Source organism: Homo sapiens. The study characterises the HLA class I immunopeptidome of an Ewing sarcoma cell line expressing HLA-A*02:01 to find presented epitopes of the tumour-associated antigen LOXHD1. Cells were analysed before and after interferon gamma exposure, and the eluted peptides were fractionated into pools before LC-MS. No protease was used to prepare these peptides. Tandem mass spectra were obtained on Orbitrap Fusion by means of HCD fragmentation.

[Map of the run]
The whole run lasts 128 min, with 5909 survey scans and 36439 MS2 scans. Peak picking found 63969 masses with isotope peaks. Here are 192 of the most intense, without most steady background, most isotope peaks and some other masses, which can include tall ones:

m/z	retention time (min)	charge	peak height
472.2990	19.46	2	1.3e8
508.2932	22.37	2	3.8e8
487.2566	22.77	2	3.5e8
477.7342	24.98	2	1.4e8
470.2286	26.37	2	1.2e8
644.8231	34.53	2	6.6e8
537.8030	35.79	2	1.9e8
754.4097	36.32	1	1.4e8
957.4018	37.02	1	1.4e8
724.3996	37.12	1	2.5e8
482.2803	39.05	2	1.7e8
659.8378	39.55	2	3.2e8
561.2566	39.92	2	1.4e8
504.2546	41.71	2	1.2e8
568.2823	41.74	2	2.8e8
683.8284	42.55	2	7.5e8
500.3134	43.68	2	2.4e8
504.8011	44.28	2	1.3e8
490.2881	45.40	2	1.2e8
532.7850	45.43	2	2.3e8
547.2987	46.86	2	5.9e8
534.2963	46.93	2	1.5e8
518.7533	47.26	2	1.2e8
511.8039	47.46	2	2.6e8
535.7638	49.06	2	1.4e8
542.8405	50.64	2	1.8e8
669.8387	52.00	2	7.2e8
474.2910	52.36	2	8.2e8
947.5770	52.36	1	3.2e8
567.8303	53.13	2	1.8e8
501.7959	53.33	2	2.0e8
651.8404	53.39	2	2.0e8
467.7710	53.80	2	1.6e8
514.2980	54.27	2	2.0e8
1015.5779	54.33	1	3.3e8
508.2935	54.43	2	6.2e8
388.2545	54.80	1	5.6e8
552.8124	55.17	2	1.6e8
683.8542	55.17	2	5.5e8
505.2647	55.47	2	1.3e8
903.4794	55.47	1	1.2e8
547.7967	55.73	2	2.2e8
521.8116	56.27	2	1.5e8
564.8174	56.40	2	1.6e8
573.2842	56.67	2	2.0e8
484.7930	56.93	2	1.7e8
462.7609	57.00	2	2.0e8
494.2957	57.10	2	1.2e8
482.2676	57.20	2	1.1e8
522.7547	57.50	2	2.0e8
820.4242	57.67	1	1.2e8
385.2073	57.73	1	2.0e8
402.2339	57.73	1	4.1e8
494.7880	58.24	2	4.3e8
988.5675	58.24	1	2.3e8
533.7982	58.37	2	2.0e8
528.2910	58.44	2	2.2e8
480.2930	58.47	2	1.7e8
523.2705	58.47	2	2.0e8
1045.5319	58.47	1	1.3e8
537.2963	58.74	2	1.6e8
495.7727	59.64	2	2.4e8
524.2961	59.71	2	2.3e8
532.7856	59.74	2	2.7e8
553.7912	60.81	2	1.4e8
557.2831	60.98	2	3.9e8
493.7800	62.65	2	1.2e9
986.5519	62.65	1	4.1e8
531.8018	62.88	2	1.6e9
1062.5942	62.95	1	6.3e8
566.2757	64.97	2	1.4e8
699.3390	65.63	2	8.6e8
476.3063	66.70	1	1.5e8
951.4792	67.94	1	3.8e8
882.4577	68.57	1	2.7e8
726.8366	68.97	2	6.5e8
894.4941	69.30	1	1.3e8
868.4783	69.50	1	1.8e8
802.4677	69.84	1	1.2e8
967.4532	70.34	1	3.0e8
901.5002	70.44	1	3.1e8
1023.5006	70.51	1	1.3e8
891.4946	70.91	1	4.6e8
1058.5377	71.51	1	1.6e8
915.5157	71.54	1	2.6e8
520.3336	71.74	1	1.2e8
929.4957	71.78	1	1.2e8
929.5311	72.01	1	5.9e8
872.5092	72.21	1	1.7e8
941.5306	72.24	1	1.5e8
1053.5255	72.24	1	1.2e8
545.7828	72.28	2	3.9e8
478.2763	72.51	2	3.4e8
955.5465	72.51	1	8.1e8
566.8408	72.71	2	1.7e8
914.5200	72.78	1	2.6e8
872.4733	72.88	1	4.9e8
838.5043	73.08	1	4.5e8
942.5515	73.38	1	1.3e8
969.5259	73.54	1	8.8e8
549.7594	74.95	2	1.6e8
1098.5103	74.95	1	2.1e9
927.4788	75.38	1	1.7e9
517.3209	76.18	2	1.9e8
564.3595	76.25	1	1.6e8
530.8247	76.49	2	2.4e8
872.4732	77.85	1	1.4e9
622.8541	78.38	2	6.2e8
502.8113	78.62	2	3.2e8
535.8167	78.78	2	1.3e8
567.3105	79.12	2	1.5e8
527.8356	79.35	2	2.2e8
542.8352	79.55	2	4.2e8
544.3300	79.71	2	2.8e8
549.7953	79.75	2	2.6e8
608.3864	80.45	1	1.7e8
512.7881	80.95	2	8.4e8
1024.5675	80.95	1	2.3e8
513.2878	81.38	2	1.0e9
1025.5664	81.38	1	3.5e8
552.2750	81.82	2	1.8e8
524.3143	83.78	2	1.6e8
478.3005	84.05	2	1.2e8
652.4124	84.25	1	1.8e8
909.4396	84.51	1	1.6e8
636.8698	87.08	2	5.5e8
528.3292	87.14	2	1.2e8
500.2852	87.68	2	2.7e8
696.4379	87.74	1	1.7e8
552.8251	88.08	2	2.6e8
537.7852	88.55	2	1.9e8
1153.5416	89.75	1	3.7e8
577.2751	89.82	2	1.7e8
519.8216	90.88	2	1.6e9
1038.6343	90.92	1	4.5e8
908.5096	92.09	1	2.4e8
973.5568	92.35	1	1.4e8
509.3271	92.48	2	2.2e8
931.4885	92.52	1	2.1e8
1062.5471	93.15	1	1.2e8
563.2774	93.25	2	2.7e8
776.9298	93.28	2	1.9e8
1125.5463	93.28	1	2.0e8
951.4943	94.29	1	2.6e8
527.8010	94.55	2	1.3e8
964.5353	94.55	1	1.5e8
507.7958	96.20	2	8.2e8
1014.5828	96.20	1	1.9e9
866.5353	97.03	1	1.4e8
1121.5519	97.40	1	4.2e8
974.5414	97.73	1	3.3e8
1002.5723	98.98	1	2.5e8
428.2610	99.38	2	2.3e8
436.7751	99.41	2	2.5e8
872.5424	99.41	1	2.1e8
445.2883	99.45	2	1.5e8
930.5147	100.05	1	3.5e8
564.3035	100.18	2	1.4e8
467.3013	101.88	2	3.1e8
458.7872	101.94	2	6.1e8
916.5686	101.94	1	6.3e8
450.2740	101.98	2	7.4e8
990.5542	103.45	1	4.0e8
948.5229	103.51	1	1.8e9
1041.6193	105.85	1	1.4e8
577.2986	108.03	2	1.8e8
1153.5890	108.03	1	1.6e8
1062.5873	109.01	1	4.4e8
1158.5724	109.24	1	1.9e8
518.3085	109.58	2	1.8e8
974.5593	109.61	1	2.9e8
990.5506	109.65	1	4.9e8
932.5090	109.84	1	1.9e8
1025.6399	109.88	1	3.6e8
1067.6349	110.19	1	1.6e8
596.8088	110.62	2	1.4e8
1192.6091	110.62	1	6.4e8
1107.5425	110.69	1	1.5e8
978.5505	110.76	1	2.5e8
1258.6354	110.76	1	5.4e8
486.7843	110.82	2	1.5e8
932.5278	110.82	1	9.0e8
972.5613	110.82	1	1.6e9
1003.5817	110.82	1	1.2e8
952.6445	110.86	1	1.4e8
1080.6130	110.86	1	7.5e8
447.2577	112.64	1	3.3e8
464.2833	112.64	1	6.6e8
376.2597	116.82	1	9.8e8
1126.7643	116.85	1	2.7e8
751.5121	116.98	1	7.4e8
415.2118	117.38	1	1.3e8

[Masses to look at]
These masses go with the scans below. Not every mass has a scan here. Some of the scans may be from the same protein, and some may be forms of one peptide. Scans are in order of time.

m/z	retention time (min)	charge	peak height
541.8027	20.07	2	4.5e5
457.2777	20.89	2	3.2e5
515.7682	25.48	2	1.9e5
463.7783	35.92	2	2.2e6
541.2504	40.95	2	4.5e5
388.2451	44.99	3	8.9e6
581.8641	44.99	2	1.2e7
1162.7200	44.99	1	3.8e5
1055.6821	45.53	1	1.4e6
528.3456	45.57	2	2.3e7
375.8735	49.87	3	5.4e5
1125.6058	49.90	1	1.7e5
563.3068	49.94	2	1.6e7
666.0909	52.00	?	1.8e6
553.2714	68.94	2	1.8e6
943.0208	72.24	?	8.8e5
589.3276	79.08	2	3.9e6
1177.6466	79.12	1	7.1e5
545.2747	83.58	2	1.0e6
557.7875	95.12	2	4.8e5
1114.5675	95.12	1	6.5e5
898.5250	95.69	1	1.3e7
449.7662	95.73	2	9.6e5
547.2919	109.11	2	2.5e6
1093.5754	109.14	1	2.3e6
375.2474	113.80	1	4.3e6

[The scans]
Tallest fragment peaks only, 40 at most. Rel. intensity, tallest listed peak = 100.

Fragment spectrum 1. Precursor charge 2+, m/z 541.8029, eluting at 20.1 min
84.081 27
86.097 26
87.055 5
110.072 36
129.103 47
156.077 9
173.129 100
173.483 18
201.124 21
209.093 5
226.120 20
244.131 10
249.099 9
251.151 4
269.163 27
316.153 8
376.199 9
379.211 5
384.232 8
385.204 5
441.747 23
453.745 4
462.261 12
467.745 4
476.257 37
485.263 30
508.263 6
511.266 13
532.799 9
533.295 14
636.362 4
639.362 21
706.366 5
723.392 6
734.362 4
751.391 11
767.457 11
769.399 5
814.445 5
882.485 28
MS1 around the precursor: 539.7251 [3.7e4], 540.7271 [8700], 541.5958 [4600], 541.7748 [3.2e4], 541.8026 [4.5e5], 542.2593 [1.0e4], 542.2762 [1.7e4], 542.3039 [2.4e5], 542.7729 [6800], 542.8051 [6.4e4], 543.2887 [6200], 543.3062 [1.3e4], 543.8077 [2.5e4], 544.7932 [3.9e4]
Assigned peaks: 269.163 -> y2 +HL; 511.266 -> y4 +NQ; 639.362 -> y5 +K; 767.457 -> y6 +K; 384.232 -> y6++; 882.485 -> y7 +D; 441.747 -> y7++; 201.124 -> b2 +SL; 316.153 -> b3 +D; 814.445 -> b7; 476.257 -> b8++ +H; 251.151 -> y2-H2O; 379.211 -> y3-H2O; 467.745 -> b8-NH3++; 173.129 -> a2; 532.799 -> parent-H2O++; 533.295 -> parent-NH3++; 244.131 -> internal DK; 508.263 -> internal KNQH; 84.081 -> immonium K-NH3; 86.097 -> immonium L/I; 87.055 -> immonium N; 110.072 -> immonium H
Possible identities:
1. SLDKKNQHL, probability 99%

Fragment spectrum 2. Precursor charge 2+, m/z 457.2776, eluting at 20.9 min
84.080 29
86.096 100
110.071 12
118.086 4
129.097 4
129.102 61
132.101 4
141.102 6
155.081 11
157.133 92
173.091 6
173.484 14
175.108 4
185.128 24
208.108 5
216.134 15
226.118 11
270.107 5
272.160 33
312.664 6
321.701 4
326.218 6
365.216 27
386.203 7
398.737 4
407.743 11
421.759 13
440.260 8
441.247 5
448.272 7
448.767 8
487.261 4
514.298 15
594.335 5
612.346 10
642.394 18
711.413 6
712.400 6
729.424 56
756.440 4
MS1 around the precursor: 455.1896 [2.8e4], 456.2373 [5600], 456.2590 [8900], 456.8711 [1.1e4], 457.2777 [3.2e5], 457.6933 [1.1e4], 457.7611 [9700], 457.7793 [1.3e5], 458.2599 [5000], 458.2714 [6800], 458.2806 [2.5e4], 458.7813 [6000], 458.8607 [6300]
Assigned peaks: 118.086 -> y1 +V; 175.108 -> y2 +G; 386.203 -> y4 +NP; 514.298 -> y5 +K; 729.424 -> y7 +SK; 365.216 -> y7++; 421.759 -> y8++ +L; 185.128 -> b2 +AL; 272.160 -> b3 +S; 642.394 -> b6 +KKN; 321.701 -> b6++; 398.737 -> b8++ +PG; 711.413 -> y7-H2O; 712.400 -> y7-NH3; 157.133 -> a2; 448.272 -> parent-H2O++; 448.767 -> parent-NH3++; 155.081 -> internal PG; 216.134 -> internal SK; 84.080 -> immonium K-NH3; 86.096 -> immonium L/I
Possible identities:
1. ALSKKNPGV, probability 99%

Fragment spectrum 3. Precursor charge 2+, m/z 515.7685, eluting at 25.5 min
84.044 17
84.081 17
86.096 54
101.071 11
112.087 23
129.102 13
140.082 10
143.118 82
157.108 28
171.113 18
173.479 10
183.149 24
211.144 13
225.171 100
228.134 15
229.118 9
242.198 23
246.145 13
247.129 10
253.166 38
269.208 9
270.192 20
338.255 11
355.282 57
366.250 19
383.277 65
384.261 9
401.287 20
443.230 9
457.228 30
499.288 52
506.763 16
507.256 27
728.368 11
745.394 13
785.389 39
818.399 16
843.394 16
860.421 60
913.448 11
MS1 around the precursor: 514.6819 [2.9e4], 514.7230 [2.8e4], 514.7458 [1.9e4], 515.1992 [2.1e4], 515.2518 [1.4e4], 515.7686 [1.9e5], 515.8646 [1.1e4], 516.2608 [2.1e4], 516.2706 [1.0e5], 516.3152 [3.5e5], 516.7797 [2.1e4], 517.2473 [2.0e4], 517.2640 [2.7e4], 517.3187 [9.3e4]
Assigned peaks: 246.145 -> y2 +QV; 745.394 -> y6; 860.421 -> y7 +D; 171.113 -> b2 +GI; 785.389 -> b7; 913.448 -> b8 +Q; 457.228 -> b8++; 228.134 -> y2-H2O; 229.118 -> y2-NH3; 728.368 -> y6-NH3; 843.394 -> y7-NH3; 143.118 -> a2; 506.763 -> parent-H2O++; 507.256 -> parent-NH3++; 84.044 -> immonium Q-NH3; 86.096 -> immonium L/I; 101.071 -> immonium Q; 112.087 -> immonium R-NH3
Possible identities:
1. GIDNRTQQV, probability 99%

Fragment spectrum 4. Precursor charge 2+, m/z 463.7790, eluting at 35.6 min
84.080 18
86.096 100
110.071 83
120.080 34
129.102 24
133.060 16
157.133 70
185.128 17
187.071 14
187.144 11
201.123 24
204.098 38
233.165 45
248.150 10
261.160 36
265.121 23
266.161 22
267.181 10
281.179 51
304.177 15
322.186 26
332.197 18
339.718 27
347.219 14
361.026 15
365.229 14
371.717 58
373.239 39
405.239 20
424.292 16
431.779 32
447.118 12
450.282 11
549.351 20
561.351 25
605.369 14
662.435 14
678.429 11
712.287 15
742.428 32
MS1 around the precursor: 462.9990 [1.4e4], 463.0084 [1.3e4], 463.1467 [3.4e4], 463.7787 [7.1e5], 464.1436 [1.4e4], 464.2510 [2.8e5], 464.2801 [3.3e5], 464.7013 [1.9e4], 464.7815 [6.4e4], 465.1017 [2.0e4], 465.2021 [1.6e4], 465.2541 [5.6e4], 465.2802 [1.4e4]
Assigned peaks: 265.121 -> y2 +M[+15.9949]V; 605.369 -> y5 +KVI; 742.428 -> y6 +H; 371.717 -> y6++; 185.128 -> b2 +AL; 322.186 -> b3 +H; 450.282 -> b4 +K; 549.351 -> b5 +V; 662.435 -> b6 +I; 405.239 -> b7++ +M[+15.9949]; 201.123 -> y2-CH4SO; 678.429 -> y6-CH4SO; 339.718 -> y6-CH4SO++; 304.177 -> b3-H2O; 157.133 -> a2; 431.779 -> parent-CH4SO++; 266.161 -> internal HK; 365.229 -> internal HKV; 84.080 -> immonium K-NH3; 86.096 -> immonium L/I; 110.071 -> immonium H
Possible identities:
1. ALHKVIM[+15.9949]V, probability 99%

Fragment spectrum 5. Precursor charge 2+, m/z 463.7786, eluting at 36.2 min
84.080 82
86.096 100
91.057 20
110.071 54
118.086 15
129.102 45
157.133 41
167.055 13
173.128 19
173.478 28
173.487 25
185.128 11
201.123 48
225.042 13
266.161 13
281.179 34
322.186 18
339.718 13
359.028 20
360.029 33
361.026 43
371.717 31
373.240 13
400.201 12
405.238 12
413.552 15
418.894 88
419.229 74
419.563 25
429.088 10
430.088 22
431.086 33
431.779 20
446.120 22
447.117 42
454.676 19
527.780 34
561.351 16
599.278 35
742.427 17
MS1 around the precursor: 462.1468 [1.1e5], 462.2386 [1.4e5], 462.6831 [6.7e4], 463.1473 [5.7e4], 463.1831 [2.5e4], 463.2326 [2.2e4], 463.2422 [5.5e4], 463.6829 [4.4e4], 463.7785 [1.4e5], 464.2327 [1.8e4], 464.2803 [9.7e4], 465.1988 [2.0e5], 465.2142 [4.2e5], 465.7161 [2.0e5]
Same precursor as scan 4. Recurring here: scan 4's b2, b3, b7++, y6 and y6++.
Assigned peaks: 118.086 -> y1 +V; 742.427 -> y6; 371.717 -> y6++; 185.128 -> b2 +AL; 322.186 -> b3 +H; 405.238 -> b7++; 201.123 -> y2-CH4SO; 339.718 -> y6-CH4SO++; 157.133 -> a2; 431.779 -> parent-CH4SO++; 84.080 -> immonium K-NH3; 86.096 -> immonium L/I; 110.071 -> immonium H
Possible identities:
1. ALHKVIM[+15.9949]V, probability 90%

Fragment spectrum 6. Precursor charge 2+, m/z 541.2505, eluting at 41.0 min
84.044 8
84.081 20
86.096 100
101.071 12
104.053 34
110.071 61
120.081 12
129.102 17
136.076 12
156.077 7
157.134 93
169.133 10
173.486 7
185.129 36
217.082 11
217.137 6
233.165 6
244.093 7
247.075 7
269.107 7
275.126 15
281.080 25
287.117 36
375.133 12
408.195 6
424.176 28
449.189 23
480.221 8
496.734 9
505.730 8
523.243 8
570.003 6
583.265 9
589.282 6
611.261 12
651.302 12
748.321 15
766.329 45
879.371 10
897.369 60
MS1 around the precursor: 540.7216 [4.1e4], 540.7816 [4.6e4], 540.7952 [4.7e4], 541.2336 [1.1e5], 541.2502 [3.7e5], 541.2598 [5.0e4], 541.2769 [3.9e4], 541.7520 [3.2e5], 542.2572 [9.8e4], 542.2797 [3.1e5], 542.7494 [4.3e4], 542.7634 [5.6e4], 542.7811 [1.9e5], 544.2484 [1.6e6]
Assigned peaks: 287.117 -> y2 +HM; 424.176 -> y3 +H; 523.243 -> y4 +V; 651.302 -> y5 +Q; 766.329 -> y6 +D; 897.369 -> y7 +M; 449.189 -> y7++; 505.730 -> y8++ +L; 185.129 -> b2 +AL; 269.107 -> y2-H2O; 748.321 -> y6-H2O; 157.134 -> a2; 244.093 -> internal DQ; 247.075 -> internal MD; 275.126 -> internal HH; 375.133 -> internal MDQ; 480.221 -> internal DQVH; 84.044 -> immonium Q-NH3; 86.096 -> immonium L/I; 101.071 -> immonium Q; 104.053 -> immonium M; 110.071 -> immonium H
Possible identities:
1. ALMDQVHHM, probability 99%

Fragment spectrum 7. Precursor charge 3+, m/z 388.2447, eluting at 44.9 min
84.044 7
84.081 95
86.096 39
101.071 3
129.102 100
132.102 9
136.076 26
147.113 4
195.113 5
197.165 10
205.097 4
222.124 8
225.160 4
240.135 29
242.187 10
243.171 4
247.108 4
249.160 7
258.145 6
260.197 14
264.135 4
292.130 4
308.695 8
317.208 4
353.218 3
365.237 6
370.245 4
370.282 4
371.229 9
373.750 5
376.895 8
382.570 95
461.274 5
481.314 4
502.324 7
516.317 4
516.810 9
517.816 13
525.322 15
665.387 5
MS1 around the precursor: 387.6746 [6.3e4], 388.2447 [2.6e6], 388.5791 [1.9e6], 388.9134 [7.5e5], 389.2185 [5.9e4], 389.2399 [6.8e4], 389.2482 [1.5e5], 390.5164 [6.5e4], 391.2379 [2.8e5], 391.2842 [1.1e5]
Assigned peaks: 132.102 -> y1 +L; 260.197 -> y2 +K; 502.324 -> y4 +IE; 665.387 -> y5 +Y; 461.274 -> y7++ +KQ; 517.816 -> y8++ +L; 242.187 -> b2 +KL; 370.282 -> b3 +K; 516.317 -> b8++; 243.171 -> y2-NH3; 371.229 -> y3-H2O; 225.160 -> b2-NH3; 481.314 -> b4-NH3; 382.570 -> parent-NH3+++; 240.135 -> internal EK-H2O; 258.145 -> internal EK; 264.135 -> internal QY-CO; 292.130 -> internal QY; 370.245 -> internal LKQ; 84.044 -> immonium E-H2O; 84.081 -> immonium K-NH3; 86.096 -> immonium L/I; 101.071 -> immonium Q; 136.076 -> immonium Y
Possible identities:
1. KLKQYIEKL, probability 99%

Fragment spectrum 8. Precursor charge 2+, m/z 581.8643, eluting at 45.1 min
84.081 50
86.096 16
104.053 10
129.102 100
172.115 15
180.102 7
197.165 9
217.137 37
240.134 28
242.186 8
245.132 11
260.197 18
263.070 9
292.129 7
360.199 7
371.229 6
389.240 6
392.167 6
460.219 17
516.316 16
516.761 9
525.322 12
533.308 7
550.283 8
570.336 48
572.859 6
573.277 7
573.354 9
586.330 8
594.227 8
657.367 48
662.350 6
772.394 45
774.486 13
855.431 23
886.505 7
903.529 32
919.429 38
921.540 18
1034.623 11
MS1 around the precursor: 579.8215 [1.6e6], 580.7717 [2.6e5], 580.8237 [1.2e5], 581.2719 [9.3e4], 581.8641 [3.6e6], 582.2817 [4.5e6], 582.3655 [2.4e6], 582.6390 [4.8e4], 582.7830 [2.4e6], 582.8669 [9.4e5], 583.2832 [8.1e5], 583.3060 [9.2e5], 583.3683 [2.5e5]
The same neutral mass as scan 7, at another charge and at about the same time. Recurring here: scan 7's b2, b8++ and y2.
Assigned peaks: 260.197 -> y2 +KL; 389.240 -> y3 +E; 921.540 -> y7; 1034.623 -> y8 +L; 242.186 -> b2 +KL; 774.486 -> b6; 903.529 -> b7 +E; 516.316 -> b8++ +K; 371.229 -> y3-H2O; 886.505 -> b7-NH3; 572.859 -> parent-H2O++; 573.354 -> parent-NH3++; 533.308 -> internal LKQY; 84.081 -> immonium K-NH3; 86.096 -> immonium L/I
Possible identities:
1. KLKQYIEKL, probability 99%
Probable second peptide in the scan: MLM[+15.9949]DSPLNRA (2+), giving 245.132 -> b2; 360.199 -> y3; 392.167 -> b3; 570.336 -> y5; 594.227 -> b5; 657.367 -> y6; 772.394 -> y7; 919.429 -> y8

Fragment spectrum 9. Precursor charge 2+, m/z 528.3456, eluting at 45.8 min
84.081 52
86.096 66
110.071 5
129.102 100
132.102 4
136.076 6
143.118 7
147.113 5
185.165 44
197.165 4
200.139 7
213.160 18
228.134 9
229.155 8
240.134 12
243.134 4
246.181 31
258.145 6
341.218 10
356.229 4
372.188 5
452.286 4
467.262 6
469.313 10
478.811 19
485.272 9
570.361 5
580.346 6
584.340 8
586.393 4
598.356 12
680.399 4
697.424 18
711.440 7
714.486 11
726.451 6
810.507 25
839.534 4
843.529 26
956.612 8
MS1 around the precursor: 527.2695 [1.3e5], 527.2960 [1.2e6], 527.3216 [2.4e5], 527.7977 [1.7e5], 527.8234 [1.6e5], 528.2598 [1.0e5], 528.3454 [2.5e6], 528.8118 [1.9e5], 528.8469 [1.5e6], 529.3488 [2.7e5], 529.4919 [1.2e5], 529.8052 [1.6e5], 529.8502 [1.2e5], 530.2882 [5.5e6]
Assigned peaks: 246.181 -> y2 +KV; 586.393 -> y5 +NLI; 714.486 -> y6 +K; 843.529 -> y7 +E; 956.612 -> y8 +L; 478.811 -> y8++; 213.160 -> b2 +VL; 584.340 -> b5 +EKN; 697.424 -> b6 +L; 810.507 -> b7 +I; 229.155 -> y2-NH3; 452.286 -> b4-H2O; 680.399 -> b6-NH3; 185.165 -> a2; 200.139 -> internal NL-CO; 228.134 -> internal NL; 240.134 -> internal EK-H2O; 243.134 -> internal LE; 258.145 -> internal EK; 341.218 -> internal NLI; 356.229 -> internal KNL; 372.188 -> internal EKN; 469.313 -> internal KNLI; 485.272 -> internal LEKN; 84.081 -> immonium K-NH3; 86.096 -> immonium L/I
Possible identities:
1. VLEKNLIKV, probability 99%

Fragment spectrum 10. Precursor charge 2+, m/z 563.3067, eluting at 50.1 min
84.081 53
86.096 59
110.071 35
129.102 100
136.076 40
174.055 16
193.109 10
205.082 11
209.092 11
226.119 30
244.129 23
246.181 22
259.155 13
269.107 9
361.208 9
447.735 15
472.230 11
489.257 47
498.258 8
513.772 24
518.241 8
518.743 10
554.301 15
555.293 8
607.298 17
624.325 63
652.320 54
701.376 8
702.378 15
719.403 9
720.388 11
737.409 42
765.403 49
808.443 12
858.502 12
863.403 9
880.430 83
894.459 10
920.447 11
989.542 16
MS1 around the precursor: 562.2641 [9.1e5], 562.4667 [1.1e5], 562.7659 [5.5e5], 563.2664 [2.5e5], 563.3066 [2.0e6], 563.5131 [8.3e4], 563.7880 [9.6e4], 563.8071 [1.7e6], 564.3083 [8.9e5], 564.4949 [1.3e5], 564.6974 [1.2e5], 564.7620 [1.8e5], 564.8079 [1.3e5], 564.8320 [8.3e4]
Assigned peaks: 246.181 -> y2 +KV; 361.208 -> y3 +D; 489.257 -> b4; 652.320 -> b5 +Y; 765.403 -> b6 +I; 880.430 -> b7 +D; 472.230 -> b4-NH3; 863.403 -> b7-NH3; 624.325 -> a5; 737.409 -> a6; 554.301 -> parent-H2O++; 84.081 -> immonium K-NH3; 86.096 -> immonium L/I; 136.076 -> immonium Y
Possible identities:
1. RFANYIDKV, probability 99%

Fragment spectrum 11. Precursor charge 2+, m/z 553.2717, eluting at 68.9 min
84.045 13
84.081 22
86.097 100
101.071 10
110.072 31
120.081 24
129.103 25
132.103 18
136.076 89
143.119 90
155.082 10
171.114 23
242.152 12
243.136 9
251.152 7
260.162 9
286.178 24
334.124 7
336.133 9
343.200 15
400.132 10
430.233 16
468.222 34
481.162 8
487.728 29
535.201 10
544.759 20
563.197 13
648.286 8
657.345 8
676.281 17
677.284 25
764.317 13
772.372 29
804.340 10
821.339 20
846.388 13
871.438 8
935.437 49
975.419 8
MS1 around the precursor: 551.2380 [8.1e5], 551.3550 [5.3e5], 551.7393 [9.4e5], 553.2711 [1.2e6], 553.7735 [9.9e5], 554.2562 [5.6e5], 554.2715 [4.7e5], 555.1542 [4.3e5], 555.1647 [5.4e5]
Assigned peaks: 132.103 -> y1 +L; 260.162 -> y2 +Q; 657.345 -> y5 +M[+15.9949]HI; 772.372 -> y6 +D; 935.437 -> y7 +Y; 468.222 -> y7++; 171.114 -> b2 +GL; 846.388 -> b7; 487.728 -> b8++ +Q; 242.152 -> y2-H2O; 243.136 -> y2-NH3; 871.438 -> y7-CH4SO; 143.119 -> a2; 544.759 -> parent-NH3++; 251.152 -> internal HI; 400.132 -> internal DM[+15.9949]H; 563.197 -> internal YDM[+15.9949]H; 84.045 -> immonium Q-NH3; 86.097 -> immonium L/I; 101.071 -> immonium Q; 110.072 -> immonium H; 136.076 -> immonium Y
Possible identities:
1. GLYDM[+15.9949]HIQL, probability 99%

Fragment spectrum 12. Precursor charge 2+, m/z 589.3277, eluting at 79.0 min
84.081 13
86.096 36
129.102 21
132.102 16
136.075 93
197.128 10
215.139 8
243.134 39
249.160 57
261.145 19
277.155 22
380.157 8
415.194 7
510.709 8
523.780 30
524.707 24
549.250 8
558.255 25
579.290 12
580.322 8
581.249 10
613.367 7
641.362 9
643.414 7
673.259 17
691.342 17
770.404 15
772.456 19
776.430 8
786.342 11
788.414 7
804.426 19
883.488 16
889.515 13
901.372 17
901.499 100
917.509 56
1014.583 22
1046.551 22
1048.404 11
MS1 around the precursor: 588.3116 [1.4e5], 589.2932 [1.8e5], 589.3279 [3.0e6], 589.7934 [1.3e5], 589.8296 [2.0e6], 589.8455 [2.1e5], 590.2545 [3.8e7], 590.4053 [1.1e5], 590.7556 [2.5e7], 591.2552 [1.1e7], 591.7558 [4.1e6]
Assigned peaks: 132.102 -> y1 +L; 261.145 -> y2 +E; 643.414 -> y5 +RLI; 772.456 -> y6 +E; 901.499 -> y7 +E; 1014.583 -> y8 +L; 277.155 -> b2 +YL; 691.342 -> b5 +EER; 804.426 -> b6 +L; 917.509 -> b7 +I; 1046.551 -> b8 +E; 523.780 -> b8++; 243.134 -> y2-H2O; 883.488 -> y7-H2O; 249.160 -> a2; 776.430 -> a6; 889.515 -> a7; 580.322 -> parent-H2O++; 415.194 -> internal EER; 86.096 -> immonium L/I; 136.075 -> immonium Y
Possible identities:
1. YLEERLIEL, probability 99%

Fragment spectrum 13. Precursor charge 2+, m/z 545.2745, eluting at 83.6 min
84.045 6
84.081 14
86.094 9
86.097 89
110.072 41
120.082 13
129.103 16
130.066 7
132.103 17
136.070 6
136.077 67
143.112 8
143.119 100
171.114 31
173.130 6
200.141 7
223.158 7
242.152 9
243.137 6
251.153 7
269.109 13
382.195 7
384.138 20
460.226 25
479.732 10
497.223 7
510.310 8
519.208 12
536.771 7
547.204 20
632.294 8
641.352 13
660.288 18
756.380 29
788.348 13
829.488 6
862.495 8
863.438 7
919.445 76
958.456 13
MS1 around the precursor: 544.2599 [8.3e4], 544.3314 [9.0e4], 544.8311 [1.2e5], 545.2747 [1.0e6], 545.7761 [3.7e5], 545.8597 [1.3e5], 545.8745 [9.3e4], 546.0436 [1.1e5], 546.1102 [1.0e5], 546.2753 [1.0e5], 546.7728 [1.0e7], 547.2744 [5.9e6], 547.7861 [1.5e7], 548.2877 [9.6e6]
Compared with scan 11, this peptide measures about 15.99 Da lighter. The peaks in common include scan 11's b2 and y1. Moved by the same mass, divided by the ion's charge: scan 11's b8++ to 479.732, y5 to 641.352, y6 to 756.380, y7 to 919.445, y7++ to 460.226.
Assigned peaks: 132.103 -> y1 +L; 510.310 -> y4 +HIQ; 641.352 -> y5 +M; 756.380 -> y6 +D; 919.445 -> y7 +Y; 460.226 -> y7++; 171.114 -> b2 +GL; 958.456 -> b8; 479.732 -> b8++; 242.152 -> y2-H2O; 243.137 -> y2-NH3; 143.119 -> a2; 536.771 -> parent-NH3++; 223.158 -> internal HI-CO; 251.153 -> internal HI; 269.109 -> internal MH; 382.195 -> internal MHI; 384.138 -> internal DMH; 497.223 -> internal DMHI; 547.204 -> internal YDMH; 84.045 -> immonium Q-NH3; 86.097 -> immonium L/I; 110.072 -> immonium H; 136.077 -> immonium Y
Possible identities:
1. GLYDMHIQL, probability 99%

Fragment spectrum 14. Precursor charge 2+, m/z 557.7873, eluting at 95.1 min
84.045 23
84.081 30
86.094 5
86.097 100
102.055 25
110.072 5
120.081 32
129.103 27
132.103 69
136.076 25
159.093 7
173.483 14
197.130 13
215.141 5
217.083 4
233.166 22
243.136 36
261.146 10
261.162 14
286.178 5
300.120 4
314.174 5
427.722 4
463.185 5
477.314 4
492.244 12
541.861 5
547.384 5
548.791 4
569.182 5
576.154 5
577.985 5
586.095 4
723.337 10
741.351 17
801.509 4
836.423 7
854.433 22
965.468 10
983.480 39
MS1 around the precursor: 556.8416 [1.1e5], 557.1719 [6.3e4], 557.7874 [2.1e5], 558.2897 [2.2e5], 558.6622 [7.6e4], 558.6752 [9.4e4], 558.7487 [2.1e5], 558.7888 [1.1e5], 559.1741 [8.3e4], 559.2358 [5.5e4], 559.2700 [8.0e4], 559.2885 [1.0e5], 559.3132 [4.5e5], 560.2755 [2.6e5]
Assigned peaks: 132.103 -> y1 +L; 261.146 -> y2 +E; 261.162 -> b2 +FI; 741.351 -> b6; 854.433 -> b7 +L; 983.480 -> b8 +E; 243.136 -> y2-H2O; 723.337 -> b6-H2O; 836.423 -> b7-H2O; 965.468 -> b8-H2O; 233.166 -> a2; 548.791 -> parent-H2O++; 217.083 -> internal SE; 84.045 -> immonium E-H2O; 86.097 -> immonium L/I; 102.055 -> immonium E; 120.081 -> immonium F; 136.076 -> immonium Y
Possible identities:
1. FIYTSELEL, probability 95%

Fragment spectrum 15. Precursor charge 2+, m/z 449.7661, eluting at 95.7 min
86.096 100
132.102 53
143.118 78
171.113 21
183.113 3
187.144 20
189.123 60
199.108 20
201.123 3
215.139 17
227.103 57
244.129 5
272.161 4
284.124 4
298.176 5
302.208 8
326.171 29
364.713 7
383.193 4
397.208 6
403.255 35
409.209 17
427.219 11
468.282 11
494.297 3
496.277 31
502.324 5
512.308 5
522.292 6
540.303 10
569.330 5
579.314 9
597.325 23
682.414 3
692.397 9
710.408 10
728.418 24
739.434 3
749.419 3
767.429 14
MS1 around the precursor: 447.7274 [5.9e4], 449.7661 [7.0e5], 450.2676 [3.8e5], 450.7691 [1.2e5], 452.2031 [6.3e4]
Assigned peaks: 132.102 -> y1 +L; 189.123 -> y2 +G; 302.208 -> y3 +L; 403.255 -> y4 +T; 502.324 -> y5 +V; 728.418 -> y7 +PE; 171.113 -> b2 +GL; 397.208 -> b4 +PE; 496.277 -> b5 +V; 597.325 -> b6 +T; 710.408 -> b7 +L; 767.429 -> b8 +G; 579.314 -> b6-H2O; 692.397 -> b7-H2O; 749.419 -> b8-H2O; 143.118 -> a2; 468.282 -> a5; 569.330 -> a6; 682.414 -> a7; 739.434 -> a8; 183.113 -> internal VT-H2O; 187.144 -> internal TL-CO; 199.108 -> internal PE-CO; 201.123 -> internal VT; 215.139 -> internal TL; 227.103 -> internal PE; 272.161 -> internal TLG; 326.171 -> internal PEV; 427.219 -> internal PEVT; 540.303 -> internal PEVTL; 86.096 -> immonium L/I
Possible identities:
1. GLPEVTLGL, probability 99%

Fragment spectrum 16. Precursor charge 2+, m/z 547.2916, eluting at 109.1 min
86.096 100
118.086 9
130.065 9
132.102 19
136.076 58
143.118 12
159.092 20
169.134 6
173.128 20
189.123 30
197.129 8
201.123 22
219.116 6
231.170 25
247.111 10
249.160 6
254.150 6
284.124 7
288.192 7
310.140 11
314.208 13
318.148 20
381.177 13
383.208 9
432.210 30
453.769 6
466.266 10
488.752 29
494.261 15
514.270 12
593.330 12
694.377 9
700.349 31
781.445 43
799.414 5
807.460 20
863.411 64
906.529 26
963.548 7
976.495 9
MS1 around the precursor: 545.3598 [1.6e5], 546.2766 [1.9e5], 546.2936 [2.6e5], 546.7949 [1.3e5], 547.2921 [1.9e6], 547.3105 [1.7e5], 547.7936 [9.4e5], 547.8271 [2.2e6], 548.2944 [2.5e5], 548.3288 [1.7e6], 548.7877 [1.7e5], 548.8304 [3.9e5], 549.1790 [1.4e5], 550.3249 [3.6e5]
Assigned peaks: 118.086 -> y1 +V; 231.170 -> y2 +L; 247.111 -> b2 +M[+15.9949]V; 318.148 -> b3 +A; 514.270 -> b5 +PV; 700.349 -> b6 +W; 863.411 -> b7 +Y; 976.495 -> b8 +L; 254.150 -> b3-CH4SO; 799.414 -> b7-CH4SO; 219.116 -> a2; 169.134 -> internal PV-CO; 197.129 -> internal PV; 383.208 -> internal PVW; 86.096 -> immonium L/I; 136.076 -> immonium Y; 159.092 -> immonium W
Possible identities:
1. M[+15.9949]VAPVWYLV, probability 99%
Probable second peptide in the scan: SLLPPDALVGL (2+), giving 132.102 -> y1; 189.123 -> y2; 201.123 -> b2; 288.192 -> y3; 314.208 -> b3; 694.377 -> b7; 781.445 -> y8; 807.460 -> b8; 906.529 -> b9; 963.548 -> b10

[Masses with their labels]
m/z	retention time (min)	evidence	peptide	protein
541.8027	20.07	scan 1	SLDKKNQHL	FYCO1
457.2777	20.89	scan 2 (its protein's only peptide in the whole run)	ALSKKNPGV	AMER2 (rests on one peptide)
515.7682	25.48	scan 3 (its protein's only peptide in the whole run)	GIDNRTQQV	STK26 (rests on one peptide)
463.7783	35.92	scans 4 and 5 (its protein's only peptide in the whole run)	ALHKVIM[+15.9949]V	RALA (or a close relative) (rests on one peptide)
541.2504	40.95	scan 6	ALMDQVHHM	S100PBP
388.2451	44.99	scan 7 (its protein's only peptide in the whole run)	KLKQYIEKL	ASAP1 (rests on one peptide)
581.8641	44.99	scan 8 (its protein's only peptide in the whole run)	KLKQYIEKL	ASAP1 (rests on one peptide)
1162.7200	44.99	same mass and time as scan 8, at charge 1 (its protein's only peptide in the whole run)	KLKQYIEKL	ASAP1 (rests on one peptide)
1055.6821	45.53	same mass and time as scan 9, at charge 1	VLEKNLIKV	S100PBP
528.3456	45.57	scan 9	VLEKNLIKV	S100PBP
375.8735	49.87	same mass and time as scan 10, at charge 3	RFANYIDKV	VIM
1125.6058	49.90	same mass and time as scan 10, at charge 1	RFANYIDKV	VIM
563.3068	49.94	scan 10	RFANYIDKV	VIM
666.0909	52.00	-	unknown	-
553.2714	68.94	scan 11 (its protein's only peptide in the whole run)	GLYDM[+15.9949]HIQL	CLCN7 (rests on one peptide)
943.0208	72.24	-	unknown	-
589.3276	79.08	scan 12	YLEERLIEL	FYCO1
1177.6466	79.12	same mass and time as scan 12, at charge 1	YLEERLIEL	FYCO1
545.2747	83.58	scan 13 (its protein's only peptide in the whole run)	GLYDMHIQL	CLCN7 (rests on one peptide)
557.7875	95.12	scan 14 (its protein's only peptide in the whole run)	FIYTSELEL	KLHL22 (rests on one peptide)
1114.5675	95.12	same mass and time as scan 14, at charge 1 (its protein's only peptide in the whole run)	FIYTSELEL	KLHL22 (rests on one peptide)
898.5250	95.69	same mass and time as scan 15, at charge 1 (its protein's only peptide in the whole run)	GLPEVTLGL	EHHADH (rests on one peptide)
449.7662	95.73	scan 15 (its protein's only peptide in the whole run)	GLPEVTLGL	EHHADH (rests on one peptide)
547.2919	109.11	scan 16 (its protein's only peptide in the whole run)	M[+15.9949]VAPVWYLV	DDRGK1 (rests on one peptide)
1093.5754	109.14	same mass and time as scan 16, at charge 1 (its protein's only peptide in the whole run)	M[+15.9949]VAPVWYLV	DDRGK1 (rests on one peptide)
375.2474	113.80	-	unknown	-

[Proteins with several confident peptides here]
- Scans 1 and 12: 2 peptides of FYVE and coiled-coil domain-containing protein 1 (FYCO1, Q9BQS8). These scans cover residues 357-365 and 1136-1144 of its 1478 residues.
- Scans 6 and 9: 2 peptides of S100P-binding protein (S100PBP, Q96BU1). These scans cover residues 138-146 and 349-357 of its 408 residues.